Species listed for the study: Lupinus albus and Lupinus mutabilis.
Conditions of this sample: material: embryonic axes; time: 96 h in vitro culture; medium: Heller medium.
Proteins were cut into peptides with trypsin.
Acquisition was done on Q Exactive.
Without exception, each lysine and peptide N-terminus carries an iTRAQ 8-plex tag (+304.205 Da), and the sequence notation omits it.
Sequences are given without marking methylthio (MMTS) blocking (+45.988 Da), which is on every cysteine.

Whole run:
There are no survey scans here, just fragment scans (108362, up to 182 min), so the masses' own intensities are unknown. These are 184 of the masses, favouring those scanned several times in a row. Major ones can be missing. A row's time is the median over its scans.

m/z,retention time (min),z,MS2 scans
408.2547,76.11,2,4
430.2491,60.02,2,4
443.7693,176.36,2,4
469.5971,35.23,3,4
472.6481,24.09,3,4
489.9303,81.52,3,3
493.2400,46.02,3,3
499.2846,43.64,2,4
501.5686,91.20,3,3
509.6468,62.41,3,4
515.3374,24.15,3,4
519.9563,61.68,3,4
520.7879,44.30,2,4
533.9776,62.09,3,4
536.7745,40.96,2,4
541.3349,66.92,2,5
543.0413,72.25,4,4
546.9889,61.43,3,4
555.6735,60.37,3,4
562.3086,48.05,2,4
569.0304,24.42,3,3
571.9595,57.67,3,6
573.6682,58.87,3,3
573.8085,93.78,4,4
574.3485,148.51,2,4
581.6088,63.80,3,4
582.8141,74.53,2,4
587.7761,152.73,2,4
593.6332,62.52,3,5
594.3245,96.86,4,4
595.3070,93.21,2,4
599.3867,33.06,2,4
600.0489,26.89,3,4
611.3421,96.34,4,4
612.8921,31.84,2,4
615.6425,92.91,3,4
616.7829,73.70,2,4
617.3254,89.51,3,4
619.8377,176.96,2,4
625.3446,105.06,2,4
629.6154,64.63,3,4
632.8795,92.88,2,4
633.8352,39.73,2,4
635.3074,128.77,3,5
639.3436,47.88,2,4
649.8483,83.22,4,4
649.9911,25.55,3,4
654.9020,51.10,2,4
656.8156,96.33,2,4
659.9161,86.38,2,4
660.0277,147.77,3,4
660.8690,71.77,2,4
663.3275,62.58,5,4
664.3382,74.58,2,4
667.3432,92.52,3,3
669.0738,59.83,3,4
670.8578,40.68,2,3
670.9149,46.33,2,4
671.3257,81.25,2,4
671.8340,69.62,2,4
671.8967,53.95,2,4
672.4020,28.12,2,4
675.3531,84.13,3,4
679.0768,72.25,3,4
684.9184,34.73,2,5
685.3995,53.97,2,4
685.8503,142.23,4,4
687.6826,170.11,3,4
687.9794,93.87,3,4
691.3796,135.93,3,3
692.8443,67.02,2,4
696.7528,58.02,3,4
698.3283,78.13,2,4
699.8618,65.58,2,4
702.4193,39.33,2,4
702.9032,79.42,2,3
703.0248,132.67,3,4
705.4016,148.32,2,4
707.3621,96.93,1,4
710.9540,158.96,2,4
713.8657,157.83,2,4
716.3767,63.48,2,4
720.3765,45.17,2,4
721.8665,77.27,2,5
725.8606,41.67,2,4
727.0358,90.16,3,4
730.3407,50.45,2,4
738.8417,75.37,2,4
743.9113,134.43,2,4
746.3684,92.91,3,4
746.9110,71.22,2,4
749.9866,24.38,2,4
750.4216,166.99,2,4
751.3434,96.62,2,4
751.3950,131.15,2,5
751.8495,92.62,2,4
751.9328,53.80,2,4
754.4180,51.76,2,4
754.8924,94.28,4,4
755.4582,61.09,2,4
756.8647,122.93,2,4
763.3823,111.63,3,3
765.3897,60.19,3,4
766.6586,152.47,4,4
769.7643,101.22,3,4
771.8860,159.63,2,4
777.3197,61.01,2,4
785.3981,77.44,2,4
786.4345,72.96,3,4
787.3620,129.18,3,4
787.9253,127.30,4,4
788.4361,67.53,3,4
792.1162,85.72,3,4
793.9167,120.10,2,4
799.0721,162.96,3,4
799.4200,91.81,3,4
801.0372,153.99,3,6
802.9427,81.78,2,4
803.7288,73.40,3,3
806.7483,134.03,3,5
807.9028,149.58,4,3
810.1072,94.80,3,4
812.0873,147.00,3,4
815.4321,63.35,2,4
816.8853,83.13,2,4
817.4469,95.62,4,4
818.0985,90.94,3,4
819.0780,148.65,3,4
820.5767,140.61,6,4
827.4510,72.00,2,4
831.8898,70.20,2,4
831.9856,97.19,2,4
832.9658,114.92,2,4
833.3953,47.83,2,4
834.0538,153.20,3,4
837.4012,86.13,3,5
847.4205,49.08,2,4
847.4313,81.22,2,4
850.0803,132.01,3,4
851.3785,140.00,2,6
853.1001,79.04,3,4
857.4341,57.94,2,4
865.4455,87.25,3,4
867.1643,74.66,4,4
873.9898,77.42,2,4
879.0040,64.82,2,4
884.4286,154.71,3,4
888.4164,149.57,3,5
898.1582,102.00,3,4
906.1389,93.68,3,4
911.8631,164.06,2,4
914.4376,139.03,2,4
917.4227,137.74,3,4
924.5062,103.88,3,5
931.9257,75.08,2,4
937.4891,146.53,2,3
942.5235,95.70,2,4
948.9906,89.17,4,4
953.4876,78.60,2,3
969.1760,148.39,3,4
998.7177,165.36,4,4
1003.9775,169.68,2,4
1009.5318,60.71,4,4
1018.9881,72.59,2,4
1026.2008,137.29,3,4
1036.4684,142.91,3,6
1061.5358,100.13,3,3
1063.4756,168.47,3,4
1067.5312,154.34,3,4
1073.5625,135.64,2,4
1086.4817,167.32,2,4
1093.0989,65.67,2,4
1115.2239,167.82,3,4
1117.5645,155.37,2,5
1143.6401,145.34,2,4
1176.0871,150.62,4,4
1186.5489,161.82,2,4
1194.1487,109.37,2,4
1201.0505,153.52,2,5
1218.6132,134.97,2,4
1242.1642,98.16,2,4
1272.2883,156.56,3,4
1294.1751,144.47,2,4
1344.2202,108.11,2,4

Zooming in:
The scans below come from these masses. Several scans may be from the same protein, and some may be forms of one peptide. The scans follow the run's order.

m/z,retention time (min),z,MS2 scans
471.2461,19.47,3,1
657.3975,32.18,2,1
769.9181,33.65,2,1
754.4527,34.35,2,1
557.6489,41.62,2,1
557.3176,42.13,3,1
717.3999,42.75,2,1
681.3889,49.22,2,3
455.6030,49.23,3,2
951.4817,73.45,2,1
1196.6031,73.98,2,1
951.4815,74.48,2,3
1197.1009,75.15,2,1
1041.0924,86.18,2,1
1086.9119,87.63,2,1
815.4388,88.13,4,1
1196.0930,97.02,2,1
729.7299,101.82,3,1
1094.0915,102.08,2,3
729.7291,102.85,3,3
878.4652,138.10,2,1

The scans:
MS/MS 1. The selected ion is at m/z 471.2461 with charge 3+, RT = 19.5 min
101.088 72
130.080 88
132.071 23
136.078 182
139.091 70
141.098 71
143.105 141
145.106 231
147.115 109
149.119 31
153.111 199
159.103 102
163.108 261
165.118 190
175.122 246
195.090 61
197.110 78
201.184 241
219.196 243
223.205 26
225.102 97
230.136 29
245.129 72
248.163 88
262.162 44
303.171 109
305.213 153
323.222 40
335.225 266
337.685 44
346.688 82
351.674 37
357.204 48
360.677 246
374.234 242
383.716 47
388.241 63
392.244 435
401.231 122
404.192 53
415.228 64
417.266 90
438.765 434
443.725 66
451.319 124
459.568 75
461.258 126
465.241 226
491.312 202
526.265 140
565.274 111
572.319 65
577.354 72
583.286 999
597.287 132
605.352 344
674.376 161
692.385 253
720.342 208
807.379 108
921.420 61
Fragment assignments:
mz,ion
136.078,imm Y
175.122,y1
195.090,int HG
245.129,y2-NH3
305.213,whole tag
351.674,y6-H2O^2+
360.677,y6^2+
392.244,b1
404.192,y7^2+
415.228,b5^2+
465.241,precursor-H2O^3+
491.312,b2
526.265,y4
565.274,y5-H2O
577.354,a3
583.286,y5
605.352,b3
674.376,b4-H2O
692.385,b4
720.342,y6
807.379,y7
921.420,y8
Possible peptides:
- SVNSHGTYSR (prob. 0.99)

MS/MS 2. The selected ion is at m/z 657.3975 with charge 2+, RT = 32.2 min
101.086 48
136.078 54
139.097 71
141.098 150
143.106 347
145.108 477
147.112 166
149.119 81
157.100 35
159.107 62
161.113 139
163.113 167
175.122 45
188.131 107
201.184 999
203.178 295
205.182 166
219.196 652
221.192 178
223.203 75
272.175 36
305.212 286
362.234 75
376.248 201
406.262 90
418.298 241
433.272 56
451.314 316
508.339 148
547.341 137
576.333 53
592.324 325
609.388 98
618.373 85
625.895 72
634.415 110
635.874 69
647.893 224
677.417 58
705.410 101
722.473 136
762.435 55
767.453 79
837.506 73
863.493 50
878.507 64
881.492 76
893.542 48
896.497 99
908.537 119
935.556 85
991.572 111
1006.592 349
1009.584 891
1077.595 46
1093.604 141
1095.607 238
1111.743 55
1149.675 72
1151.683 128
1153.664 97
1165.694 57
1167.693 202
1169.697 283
Fragment assignments:
mz,ion
305.212,whole tag
406.262,b1
451.314,y1
508.339,y2
592.324,b3
609.388,y3
677.417,a4
705.410,b4
722.473,y4
837.506,y5
908.537,y6
Possible peptides:
- TADITGK (prob. 0.90)

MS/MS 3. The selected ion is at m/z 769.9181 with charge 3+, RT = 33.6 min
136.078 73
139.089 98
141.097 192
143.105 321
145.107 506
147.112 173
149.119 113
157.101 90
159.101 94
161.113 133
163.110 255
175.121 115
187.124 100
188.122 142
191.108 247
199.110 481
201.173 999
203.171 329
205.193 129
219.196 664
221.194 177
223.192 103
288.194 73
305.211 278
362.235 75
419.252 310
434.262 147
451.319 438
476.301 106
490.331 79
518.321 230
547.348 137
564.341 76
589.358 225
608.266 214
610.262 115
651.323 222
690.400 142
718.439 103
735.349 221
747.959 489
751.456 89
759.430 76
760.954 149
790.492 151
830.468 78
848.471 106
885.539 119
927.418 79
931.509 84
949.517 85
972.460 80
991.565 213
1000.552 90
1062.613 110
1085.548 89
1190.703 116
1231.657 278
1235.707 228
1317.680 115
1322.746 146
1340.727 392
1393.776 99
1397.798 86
Fragment assignments: -
Possible peptides: no peptide assigned

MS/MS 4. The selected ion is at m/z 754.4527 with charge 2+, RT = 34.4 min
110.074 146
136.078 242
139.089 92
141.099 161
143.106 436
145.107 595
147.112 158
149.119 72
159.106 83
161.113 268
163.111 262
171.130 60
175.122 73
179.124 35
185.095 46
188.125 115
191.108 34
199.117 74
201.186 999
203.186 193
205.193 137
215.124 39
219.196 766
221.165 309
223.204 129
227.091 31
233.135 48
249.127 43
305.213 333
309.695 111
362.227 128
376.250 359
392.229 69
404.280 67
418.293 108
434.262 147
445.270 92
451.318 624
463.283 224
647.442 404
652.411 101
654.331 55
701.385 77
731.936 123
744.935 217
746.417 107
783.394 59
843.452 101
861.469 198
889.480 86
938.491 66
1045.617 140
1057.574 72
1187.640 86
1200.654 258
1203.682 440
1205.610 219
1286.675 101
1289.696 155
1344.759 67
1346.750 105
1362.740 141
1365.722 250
Fragment assignments: -
Possible peptides: unknown

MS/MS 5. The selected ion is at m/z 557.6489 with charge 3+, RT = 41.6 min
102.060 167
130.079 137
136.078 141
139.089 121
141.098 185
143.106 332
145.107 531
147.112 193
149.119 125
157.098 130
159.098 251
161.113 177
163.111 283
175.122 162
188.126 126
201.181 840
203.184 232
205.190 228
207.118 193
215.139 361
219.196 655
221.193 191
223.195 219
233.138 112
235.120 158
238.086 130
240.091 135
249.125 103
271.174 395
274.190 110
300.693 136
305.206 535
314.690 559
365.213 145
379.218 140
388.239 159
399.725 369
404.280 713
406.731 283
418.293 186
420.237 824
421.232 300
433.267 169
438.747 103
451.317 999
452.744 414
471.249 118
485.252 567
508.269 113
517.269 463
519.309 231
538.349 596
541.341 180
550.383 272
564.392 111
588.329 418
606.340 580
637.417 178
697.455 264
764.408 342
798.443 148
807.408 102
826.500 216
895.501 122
Fragment assignments:
mz,ion
271.174,b2^2+
314.690,b3^2+
379.218,b4-H2O^2+
404.280,b1
451.317,y1
452.744,b5^2+
517.269,b6^2+
538.349,y2
541.341,b2
637.417,y3
895.501,y5
Possible peptides:
- VHSFEEVSK isolated at M+1 (prob. 0.99)

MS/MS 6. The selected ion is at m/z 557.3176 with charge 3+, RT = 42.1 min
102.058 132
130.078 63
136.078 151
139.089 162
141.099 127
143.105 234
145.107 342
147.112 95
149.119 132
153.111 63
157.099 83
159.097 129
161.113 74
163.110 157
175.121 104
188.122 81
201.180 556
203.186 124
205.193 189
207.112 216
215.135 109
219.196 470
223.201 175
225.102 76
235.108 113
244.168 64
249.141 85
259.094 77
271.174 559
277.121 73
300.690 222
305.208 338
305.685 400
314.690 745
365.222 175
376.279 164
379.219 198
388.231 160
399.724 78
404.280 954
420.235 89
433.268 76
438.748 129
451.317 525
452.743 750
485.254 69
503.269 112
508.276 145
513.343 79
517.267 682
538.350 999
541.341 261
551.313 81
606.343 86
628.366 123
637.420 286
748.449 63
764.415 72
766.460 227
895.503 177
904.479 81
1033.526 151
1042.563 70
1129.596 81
Fragment assignments:
mz,ion
207.112,int SF-CO
235.108,int SF
259.094,int EE
271.174,b2^2+
305.685,b3-H2O^2+
314.690,b3^2+
379.219,b4-H2O^2+
388.231,b4^2+
404.280,b1
451.317,y1
452.743,b5^2+
513.343,a2
517.267,b6^2+
538.350,y2
541.341,b2
551.313,precursor-H2O^3+
628.366,b3
637.420,y3
748.449,y4-H2O
766.460,y4
895.503,y5
904.479,b5
1033.526,b6
1042.563,y6
1129.596,y7
Possible peptides:
- VHSFEEVSK (prob. 0.99)

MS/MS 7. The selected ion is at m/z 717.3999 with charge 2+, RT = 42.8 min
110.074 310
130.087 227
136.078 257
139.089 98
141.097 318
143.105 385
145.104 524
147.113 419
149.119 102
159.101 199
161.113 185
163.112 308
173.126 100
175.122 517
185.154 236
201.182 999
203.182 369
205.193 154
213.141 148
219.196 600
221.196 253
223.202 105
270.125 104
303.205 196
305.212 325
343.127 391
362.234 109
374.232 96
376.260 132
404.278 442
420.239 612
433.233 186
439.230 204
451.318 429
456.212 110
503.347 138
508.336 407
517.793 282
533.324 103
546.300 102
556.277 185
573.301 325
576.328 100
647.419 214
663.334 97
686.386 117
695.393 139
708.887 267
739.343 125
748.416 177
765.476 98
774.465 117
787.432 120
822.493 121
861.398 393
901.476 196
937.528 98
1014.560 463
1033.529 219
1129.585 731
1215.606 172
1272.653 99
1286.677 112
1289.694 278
Fragment assignments:
mz,ion
175.122,y1
305.212,whole tag
420.239,b1
533.324,b2
556.277,y5-NH3
573.301,y5
686.386,y6
708.887,precursor-NH3^2+
748.416,b4
787.432,y7
901.476,y8
1014.560,y9
Possible peptides:
- DLNTIPATER (prob. 0.90)

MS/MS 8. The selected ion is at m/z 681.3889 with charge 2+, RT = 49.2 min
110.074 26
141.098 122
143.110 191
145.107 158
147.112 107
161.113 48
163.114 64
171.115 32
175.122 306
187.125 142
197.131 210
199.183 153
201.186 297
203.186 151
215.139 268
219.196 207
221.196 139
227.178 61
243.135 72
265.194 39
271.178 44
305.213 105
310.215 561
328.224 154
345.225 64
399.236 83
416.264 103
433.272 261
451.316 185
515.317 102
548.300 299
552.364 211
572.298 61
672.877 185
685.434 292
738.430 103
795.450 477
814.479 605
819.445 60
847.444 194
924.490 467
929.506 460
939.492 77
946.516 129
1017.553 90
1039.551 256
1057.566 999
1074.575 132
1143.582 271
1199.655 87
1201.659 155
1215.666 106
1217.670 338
Fragment assignments:
mz,ion
171.115,int GL
175.122,y1
271.178,y2-NH3
305.213,whole tag
345.225,y3
399.236,y4-NH3
416.264,y4
433.272,b1
548.300,b2
672.877,precursor-NH3^2+
685.434,y7
814.479,y8
847.444,b5
929.506,y9
946.516,b6
1017.553,b7
1074.575,b8
Possible peptides:
- QDEGLVAGIR (prob. 0.99)

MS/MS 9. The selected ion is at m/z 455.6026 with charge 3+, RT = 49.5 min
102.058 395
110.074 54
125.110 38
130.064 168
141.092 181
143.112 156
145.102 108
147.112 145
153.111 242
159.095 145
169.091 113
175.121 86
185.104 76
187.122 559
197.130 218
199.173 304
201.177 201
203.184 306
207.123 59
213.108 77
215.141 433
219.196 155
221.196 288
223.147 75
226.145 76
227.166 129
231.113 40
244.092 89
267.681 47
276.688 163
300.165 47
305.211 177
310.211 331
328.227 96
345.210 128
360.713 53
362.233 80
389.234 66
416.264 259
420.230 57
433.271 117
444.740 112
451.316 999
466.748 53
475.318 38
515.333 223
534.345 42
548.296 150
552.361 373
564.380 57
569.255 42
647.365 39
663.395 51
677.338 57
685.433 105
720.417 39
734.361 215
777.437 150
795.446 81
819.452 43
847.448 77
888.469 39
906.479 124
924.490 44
Fragment assignments:
mz,ion
175.121,y1
305.211,whole tag
416.264,y4
433.271,b1
515.333,y5
548.296,b2
677.338,b3
685.433,y7
734.361,b4
819.452,a5
847.448,b5
Possible peptides:
- QDEGLVAGIR isolated at M+3 (prob. 0.70)

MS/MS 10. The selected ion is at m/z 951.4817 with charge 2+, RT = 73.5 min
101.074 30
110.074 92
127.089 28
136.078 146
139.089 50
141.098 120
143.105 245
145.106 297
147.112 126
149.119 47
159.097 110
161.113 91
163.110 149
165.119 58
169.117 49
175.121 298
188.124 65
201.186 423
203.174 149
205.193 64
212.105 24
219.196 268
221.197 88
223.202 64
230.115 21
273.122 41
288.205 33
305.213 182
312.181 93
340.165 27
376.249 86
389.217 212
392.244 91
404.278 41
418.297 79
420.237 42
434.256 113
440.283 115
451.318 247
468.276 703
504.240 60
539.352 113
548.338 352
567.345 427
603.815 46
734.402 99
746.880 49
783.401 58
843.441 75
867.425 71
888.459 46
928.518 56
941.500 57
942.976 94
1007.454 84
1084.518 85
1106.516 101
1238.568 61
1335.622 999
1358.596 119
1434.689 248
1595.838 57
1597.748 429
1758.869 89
Fragment assignments:
mz,ion
136.078,imm Y
175.121,y1
212.105,int PGG
273.122,y2-NH3
305.213,whole tag
340.165,int PGGQ
389.217,y3
440.283,a1
468.276,b1
504.240,y4
539.352,a2
567.345,b2
867.425,y7
942.976,precursor-NH3^2+
1106.516,y9-H2O
1238.568,y11
1335.622,y12
1434.689,y13
Possible peptides:
- YVPGGQESIYDVDR (prob. 0.99)

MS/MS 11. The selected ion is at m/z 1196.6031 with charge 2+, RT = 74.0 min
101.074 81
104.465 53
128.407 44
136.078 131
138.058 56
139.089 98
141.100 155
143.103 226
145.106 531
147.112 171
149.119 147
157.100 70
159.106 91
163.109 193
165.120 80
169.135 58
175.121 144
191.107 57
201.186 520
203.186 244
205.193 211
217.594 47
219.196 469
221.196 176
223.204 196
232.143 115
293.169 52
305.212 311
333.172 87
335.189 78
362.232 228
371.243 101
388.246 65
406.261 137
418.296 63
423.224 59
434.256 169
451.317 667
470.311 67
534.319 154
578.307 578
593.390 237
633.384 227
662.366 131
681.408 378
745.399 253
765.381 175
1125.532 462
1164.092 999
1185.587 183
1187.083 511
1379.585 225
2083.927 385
Fragment assignments:
mz,ion
136.078,imm Y
175.121,y1
305.212,whole tag
371.243,y3
406.261,b1
470.311,y4
534.319,b2
633.384,b3
681.408,y7-CH4SO
745.399,y7
1187.083,precursor-NH3^2+
Possible peptides:
- TQVTVEYYNENGAM[Oxidation]VPVR isolated at M+2 (prob. 0.60)
- TQVTVEYYNEN[Deamidated]GAM[Oxidation]VPVR isolated at M+1 (prob. 0.20)
The 1 Da shift has two readings: isotope or deamidation.

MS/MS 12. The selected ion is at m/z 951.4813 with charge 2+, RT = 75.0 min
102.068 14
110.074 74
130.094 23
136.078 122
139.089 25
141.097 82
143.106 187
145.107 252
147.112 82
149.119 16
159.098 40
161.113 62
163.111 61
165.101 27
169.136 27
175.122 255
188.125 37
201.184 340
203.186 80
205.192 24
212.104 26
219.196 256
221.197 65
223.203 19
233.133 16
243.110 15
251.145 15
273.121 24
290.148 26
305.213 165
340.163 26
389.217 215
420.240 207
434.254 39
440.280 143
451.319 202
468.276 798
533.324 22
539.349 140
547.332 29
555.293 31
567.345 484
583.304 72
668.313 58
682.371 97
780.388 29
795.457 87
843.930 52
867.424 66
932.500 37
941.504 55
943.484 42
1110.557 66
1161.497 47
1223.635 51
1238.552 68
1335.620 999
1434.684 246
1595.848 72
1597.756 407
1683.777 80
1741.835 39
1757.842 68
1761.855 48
The same precursor as scan 10, but 2 min later. Recurring here: that scan's b1, b2, y1, y3, y7, y11, y12 and y13.
Fragment assignments:
mz,ion
136.078,imm Y
175.122,y1
212.104,int PGG
243.110,int GGQ
273.121,y2-NH3
290.148,y2
305.213,whole tag
340.163,int PGGQ
389.217,y3
440.280,a1
468.276,b1
539.349,a2
567.345,b2
668.313,y12^2+
780.388,y6
867.424,y7
1238.552,y11
1335.620,y12
1434.684,y13
Possible peptides:
- YVPGGQESIYDVDR (prob. 0.99)

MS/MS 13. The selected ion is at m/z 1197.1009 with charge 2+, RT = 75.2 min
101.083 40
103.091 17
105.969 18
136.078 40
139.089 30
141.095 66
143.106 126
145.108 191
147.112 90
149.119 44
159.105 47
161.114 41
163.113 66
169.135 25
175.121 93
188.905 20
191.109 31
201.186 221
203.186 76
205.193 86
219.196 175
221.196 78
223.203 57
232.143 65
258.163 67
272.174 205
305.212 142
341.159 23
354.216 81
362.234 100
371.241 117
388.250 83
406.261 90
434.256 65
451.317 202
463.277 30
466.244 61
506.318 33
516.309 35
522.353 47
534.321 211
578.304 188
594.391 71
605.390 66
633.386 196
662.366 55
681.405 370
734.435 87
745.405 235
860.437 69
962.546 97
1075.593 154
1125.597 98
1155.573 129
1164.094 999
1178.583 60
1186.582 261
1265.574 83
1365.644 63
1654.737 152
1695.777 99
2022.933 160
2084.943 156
Fragment assignments:
mz,ion
136.078,imm Y
175.121,y1
305.212,whole tag
354.216,y3-NH3
371.241,y3
406.261,b1
506.318,a2
516.309,b2-H2O
534.321,b2
605.390,a3
633.386,b3
681.405,y7-CH4SO
734.435,b4
745.405,y7
860.437,y8
962.546,b6
1125.597,b7
1164.094,precursor-CH4SO^2+
1365.644,y12-CH4SO
Possible peptides:
- TQVTVEYYNEN[Deamidated]GAM[Oxidation]VPVR isolated at M+2 (prob. 0.90)

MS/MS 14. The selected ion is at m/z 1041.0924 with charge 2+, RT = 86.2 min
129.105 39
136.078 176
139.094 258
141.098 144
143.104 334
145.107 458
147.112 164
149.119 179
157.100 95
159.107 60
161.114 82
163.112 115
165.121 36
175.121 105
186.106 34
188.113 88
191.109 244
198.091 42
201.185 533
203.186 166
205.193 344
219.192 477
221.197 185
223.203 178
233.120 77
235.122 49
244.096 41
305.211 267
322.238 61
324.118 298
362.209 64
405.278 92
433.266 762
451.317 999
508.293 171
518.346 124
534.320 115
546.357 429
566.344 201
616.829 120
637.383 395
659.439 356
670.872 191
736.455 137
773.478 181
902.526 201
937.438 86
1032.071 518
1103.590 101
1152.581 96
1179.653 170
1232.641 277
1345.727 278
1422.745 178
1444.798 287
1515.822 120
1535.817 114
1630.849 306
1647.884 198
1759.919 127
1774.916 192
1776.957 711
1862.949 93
Fragment assignments:
mz,ion
305.211,whole tag
405.278,a1
433.266,b1
451.317,y1
546.357,b2
566.344,y2
637.383,y3
659.439,b3
736.455,y4
773.478,b4
902.526,b5
1032.071,precursor-H2O^2+
1103.590,b7
1179.653,y8
1232.641,b8
1345.727,b9
1422.745,y10
1444.798,b10
1515.822,b11
1535.817,y11
1630.849,b12
Possible peptides:
- QLLNESNELVADK (prob. 0.75)

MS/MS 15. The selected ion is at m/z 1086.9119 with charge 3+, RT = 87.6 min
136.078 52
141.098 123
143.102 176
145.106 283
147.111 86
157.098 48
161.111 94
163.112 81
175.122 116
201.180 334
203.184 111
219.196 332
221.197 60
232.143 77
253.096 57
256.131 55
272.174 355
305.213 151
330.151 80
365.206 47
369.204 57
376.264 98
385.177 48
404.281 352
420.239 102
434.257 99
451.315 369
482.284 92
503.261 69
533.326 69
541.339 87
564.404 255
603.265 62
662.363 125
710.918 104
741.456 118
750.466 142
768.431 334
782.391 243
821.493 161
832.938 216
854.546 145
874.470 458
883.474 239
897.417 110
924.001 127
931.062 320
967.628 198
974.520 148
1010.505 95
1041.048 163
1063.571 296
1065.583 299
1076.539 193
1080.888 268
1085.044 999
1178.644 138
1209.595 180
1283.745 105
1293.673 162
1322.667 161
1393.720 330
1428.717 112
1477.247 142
Fragment assignments:
mz,ion
305.213,whole tag
404.281,b1
451.315,y1
541.339,b2
564.404,y2
710.918,b10^2+
741.456,b4
750.466,y4
768.431,b11^2+
821.493,y5
832.938,b12^2+
854.546,b5
874.470,b13-H2O^2+
883.474,b13^2+
924.001,b14-H2O^2+
967.628,b6
974.520,b15-H2O^2+
1041.048,b16^2+
1178.644,y8
1283.745,b9
1293.673,y9
Possible peptides:
- VHTVLISTQHDETVTN[Deamidated]DQ[Deamidated]IAADLK (prob. 0.90)
- VHTVLISTQHDETVTN[Deamidated]DQIAADLK isolated at M+1 (prob. 0.05)
The 1 Da shift has two readings: isotope or deamidation.

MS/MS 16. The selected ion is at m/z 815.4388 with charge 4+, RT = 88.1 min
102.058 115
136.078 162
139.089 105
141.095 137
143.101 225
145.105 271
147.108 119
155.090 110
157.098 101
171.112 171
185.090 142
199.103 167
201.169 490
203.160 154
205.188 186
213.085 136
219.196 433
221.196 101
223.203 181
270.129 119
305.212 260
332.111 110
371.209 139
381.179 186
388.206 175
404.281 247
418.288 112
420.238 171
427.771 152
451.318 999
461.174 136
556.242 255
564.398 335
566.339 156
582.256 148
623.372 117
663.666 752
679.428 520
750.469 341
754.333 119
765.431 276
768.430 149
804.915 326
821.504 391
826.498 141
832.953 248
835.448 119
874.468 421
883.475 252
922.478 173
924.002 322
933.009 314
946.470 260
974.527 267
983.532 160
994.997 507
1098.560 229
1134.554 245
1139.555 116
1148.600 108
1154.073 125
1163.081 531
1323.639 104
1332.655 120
The same neutral mass as scan 15, in a different charge state. Shared peaks include that scan's b1, b11^2+, b12^2+, b13^2+, y1, y2, y4 and y5.
Fragment assignments:
mz,ion
305.212,whole tag
332.111,int TN[Deamidated]D
404.281,b1
427.771,b5^2+
451.318,y1
564.398,y2
679.428,y3
750.469,y4
768.430,b11^2+
821.504,y5
832.953,b12^2+
874.468,b13-H2O^2+
883.475,b13^2+
924.002,b14-H2O^2+
933.009,b14^2+
974.527,b15-H2O^2+
983.532,b15^2+
1098.560,b17^2+
1154.073,b18-H2O^2+
1163.081,b18^2+
Possible peptides:
- VHTVLISTQHDETVTN[Deamidated]DQ[Deamidated]IAADLK (prob. 0.75)
- VHTVLISTQHDETVTN[Deamidated]DQIAADLK isolated at M+1 (prob. 0.20)
The 1 Da shift has two readings: isotope or deamidation.

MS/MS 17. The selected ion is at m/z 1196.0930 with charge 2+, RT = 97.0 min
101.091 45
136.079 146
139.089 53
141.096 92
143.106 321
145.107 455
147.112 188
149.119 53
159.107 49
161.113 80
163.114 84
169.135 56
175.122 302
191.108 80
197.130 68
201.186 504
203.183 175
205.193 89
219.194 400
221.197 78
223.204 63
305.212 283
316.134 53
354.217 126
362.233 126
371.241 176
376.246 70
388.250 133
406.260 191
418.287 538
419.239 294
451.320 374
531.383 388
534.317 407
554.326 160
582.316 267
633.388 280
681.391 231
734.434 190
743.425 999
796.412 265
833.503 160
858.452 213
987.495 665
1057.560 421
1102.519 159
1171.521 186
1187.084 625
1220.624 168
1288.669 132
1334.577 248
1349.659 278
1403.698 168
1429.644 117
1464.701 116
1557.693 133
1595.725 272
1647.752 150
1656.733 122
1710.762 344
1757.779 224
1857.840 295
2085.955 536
Fragment assignments:
mz,ion
136.079,imm Y
175.122,y1
305.212,whole tag
354.217,y3-NH3
371.241,y3
406.260,b1
534.317,b2
633.388,b3
734.434,b4
833.503,b5
1187.084,precursor-H2O^2+
1288.669,b8
1403.698,b9
1429.644,y12
Possible peptides:
- TQVTVEYYN[Deamidated]ENGAM[Oxidation]VPVR (prob. 0.80)
- TQVTVEYYNEN[Deamidated]GAM[Oxidation]VPVR (prob. 0.15)
Too few site-determining ions to place the modification firmly.

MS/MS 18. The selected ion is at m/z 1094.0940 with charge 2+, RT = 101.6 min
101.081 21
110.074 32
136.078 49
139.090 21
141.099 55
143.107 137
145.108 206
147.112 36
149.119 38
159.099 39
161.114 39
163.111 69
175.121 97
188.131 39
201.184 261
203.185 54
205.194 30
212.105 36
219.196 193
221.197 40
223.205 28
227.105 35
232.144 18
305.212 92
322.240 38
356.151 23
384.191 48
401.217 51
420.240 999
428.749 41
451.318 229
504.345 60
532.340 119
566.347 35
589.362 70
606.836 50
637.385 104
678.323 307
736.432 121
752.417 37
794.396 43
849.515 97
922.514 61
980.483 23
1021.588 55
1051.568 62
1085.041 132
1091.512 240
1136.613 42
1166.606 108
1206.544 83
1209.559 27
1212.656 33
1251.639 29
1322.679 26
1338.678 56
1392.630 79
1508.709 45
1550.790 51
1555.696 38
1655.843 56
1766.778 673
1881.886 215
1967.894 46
Fragment assignments:
mz,ion
305.212,whole tag
451.318,y1
504.345,a2
532.340,b2
566.347,y2
589.362,b3
637.385,y3
736.432,b4
752.417,y4
849.515,b5
922.514,y6
1021.588,y7
1051.568,b7
1136.613,y8
1166.606,b8
1251.639,y9
1322.679,b10
1338.678,y10
1550.790,b12
1655.843,y13
Possible peptides:
- NIGFISDDVGLDADK (prob. 0.99)

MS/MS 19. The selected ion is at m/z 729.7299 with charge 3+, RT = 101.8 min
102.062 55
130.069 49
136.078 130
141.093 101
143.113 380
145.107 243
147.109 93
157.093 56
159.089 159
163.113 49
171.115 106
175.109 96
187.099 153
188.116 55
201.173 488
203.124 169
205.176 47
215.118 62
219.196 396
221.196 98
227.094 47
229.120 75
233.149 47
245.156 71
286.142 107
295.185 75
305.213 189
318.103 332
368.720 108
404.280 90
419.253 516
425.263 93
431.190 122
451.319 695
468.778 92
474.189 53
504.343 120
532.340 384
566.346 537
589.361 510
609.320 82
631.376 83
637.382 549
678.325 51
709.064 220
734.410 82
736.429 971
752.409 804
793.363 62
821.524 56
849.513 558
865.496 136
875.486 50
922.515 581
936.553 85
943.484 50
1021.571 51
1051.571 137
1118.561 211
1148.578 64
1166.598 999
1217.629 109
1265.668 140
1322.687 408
The same neutral mass as scan 18, in a different charge state and at about the same time. The peaks in common include scan 18's b7, b8, b10, y1, y2, y3, y4 and y6.
Fragment assignments:
mz,ion
229.120,int LD
286.142,int GLD
305.213,whole tag
419.253,b1
451.319,y1
504.343,a2
532.340,b2
566.346,y2
589.361,b3
637.382,y3
736.429,b4
752.409,y4
821.524,a5
849.513,b5
865.496,y5
922.515,y6
936.553,b6
1051.571,b7
1166.598,b8
1265.668,b9
1322.687,b10
Possible peptides:
- NIGFISDDVGLDADK (prob. 0.99)

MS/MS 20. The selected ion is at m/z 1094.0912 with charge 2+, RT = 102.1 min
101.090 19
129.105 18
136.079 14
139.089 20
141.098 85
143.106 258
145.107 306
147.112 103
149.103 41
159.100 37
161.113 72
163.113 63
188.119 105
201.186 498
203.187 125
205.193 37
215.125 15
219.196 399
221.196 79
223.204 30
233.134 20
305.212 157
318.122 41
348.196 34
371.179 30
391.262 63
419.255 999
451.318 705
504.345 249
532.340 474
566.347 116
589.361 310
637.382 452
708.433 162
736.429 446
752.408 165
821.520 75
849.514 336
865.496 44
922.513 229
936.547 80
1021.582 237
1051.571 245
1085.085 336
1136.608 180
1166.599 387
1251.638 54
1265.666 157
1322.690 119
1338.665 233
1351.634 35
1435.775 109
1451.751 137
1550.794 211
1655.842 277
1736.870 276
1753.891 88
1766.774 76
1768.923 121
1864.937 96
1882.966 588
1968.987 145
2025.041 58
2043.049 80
The same neutral mass as scan 19, in a different charge state and at about the same time. The peaks in common include that scan's b9, b10, y1, y2, y3, y4, y5 and y6.
Fragment assignments:
mz,ion
305.212,whole tag
391.262,a1
419.255,b1
451.318,y1
504.345,a2
532.340,b2
566.347,y2
589.361,b3
637.382,y3
708.433,a4
736.429,b4
752.408,y4
821.520,a5
849.514,b5
865.496,y5
922.513,y6
936.547,b6
1021.582,y7
1051.571,b7
1085.085,precursor-H2O^2+
1136.608,y8
1166.599,b8
1251.638,y9
1265.666,b9
1322.690,b10
1338.665,y10
1435.775,b11
1451.751,y11
1550.794,b12
1655.842,y13
1736.870,b14
1768.923,y14
Possible peptides:
- NIGFISDDVGLDADK (prob. 0.99)

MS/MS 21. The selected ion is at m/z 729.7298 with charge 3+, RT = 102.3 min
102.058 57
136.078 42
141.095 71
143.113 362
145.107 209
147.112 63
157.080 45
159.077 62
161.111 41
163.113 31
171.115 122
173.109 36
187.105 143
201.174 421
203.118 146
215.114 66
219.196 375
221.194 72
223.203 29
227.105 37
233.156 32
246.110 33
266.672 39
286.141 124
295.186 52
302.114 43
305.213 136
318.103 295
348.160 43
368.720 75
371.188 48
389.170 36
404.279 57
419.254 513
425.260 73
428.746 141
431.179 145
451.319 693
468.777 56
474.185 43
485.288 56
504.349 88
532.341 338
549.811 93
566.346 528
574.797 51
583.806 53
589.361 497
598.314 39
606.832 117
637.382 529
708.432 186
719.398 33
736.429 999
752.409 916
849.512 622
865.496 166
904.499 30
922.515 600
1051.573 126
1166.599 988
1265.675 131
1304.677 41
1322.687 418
Same neutral mass as scan 20, at another charge and at about the same time. Shared peaks include scan 20's b9, b10, y1, y2, y3, y4, y5 and y6.
Fragment assignments:
mz,ion
286.141,int GLD
305.213,whole tag
419.254,b1
431.179,int ISDD
451.319,y1
504.349,a2
532.341,b2
566.346,y2
589.361,b3
637.382,y3
708.432,a4
719.398,b4-NH3
736.429,b4
752.409,y4
849.512,b5
865.496,y5
904.499,y6-H2O
922.515,y6
1051.573,b7
1166.599,b8
1265.675,b9
1304.677,b10-H2O
1322.687,b10
Possible peptides:
- NIGFISDDVGLDADK (prob. 0.99)

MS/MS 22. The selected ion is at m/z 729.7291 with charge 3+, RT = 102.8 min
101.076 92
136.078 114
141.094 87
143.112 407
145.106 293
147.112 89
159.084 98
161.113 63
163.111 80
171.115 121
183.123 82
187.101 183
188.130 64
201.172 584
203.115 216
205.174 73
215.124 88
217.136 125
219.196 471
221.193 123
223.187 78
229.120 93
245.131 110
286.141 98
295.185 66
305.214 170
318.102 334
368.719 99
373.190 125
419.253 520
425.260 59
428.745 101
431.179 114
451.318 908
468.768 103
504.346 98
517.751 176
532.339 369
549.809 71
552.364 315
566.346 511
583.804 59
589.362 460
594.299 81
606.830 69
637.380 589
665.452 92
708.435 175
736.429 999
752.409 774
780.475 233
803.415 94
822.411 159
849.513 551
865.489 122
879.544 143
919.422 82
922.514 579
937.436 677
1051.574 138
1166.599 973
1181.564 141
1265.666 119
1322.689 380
The same precursor as scan 21. Shared peaks include scan 21's b9, b10, y1, y2, y3, y4, y5 and y6.
Fragment assignments:
mz,ion
229.120,int LD
286.141,int GLD
305.214,whole tag
419.253,b1
431.179,int ISDD
451.318,y1
504.346,a2
532.339,b2
566.346,y2
589.362,b3
637.380,y3
708.435,a4
736.429,b4
752.409,y4
849.513,b5
865.489,y5
922.514,y6
1051.574,b7
1166.599,b8
1265.666,b9
1322.689,b10
Possible peptides:
- NIGFISDDVGLDADK (prob. 0.98)

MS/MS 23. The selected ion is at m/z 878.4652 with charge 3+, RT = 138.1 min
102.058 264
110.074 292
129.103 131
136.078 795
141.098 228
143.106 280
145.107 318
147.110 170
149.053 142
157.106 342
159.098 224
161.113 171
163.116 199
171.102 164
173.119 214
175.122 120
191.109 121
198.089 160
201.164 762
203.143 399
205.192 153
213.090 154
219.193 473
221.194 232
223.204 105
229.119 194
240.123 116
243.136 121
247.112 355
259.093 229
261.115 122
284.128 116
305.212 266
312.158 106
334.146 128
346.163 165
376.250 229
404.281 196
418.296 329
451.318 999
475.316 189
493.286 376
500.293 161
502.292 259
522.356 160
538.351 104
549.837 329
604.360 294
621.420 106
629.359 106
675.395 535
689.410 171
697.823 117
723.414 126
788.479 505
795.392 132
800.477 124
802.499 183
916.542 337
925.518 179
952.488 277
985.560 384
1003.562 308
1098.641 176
Fragment assignments: -
Possible peptides: no peptide assigned

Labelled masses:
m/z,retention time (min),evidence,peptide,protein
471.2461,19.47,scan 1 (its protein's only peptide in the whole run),SVNSHGTYSR,LsmAD domain-containing protein (A0AAV1XMF7) (rests on one peptide)
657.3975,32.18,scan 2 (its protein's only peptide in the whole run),TADITGK,Elongation factor Tu (A0A6A4NV82) (rests on one peptide)
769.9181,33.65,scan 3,unknown,-
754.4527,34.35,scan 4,unknown,-
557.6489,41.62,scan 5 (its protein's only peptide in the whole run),VHSFEEVSK isolated at M+1,Cytochrome b5 heme-binding domain-containing protein (A0AAV1XDC2) (rests on one peptide)
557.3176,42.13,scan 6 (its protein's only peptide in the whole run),VHSFEEVSK,Cytochrome b5 heme-binding domain-containing protein (A0AAV1XDC2) (rests on one peptide)
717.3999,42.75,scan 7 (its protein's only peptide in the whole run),DLNTIPATER,Putative CLASP domain-containing protein (A0A6A4QZ92) (rests on one peptide)
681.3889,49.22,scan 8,QDEGLVAGIR,oligopeptidase A (A0A6A5MHW3)
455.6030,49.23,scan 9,QDEGLVAGIR isolated at M+3 (uncertain),"oligopeptidase A (A0A6A5MHW3), if the peptide is right"
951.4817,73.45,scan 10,YVPGGQESIYDVDR,oligopeptidase A (A0A6A5MHW3)
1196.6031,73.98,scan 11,TQVTVEYYNENGAM[Oxidation]VPVR isolated at M+2 (uncertain),"S-adenosylmethionine synthase (A0AAV1VZF0), if the peptide is right"
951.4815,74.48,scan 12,YVPGGQESIYDVDR,oligopeptidase A (A0A6A5MHW3)
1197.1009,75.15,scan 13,TQVTVEYYNEN[Deamidated]GAM[Oxidation]VPVR isolated at M+2,S-adenosylmethionine synthase (A0AAV1VZF0)
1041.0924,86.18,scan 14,QLLNESNELVADK (uncertain),-
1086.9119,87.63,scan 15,VHTVLISTQHDETVTN[Deamidated]DQ[Deamidated]IAADLK,S-adenosylmethionine synthase (A0AAV1VZF0)
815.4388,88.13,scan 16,VHTVLISTQHDETVTN[Deamidated]DQ[Deamidated]IAADLK (uncertain),S-adenosylmethionine synthase (A0AAV1VZF0)
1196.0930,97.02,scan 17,TQVTVEYYN[Deamidated]ENGAM[Oxidation]VPVR (site uncertain),S-adenosylmethionine synthase (A0AAV1VZF0)
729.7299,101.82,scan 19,NIGFISDDVGLDADK,S-adenosylmethionine synthase (A0AAV1VZF0)
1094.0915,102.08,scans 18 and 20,NIGFISDDVGLDADK,S-adenosylmethionine synthase (A0AAV1VZF0)
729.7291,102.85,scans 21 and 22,NIGFISDDVGLDADK,S-adenosylmethionine synthase (A0AAV1VZF0)
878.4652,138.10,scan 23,unknown,-

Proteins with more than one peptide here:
- Scans 8, 10 and 12: 2 peptides of oligopeptidase A (Lalb_Chr05g0216211, A0A6A5MHW3, Lupinus albus). These scans cover residues 589-598 and 672-685 of its 796 residues. Scan 9 may belong here too.
- Scans 13, 15, 16, 17, 18, 19, 20, 21 and 22: 3 peptides of S-adenosylmethionine synthase (LLUT_LOCUS3428, A0AAV1VZF0, Lupinus luteus). These scans cover residues 76-90 and 171-212 of its 395 residues. Scan 11 may belong here too.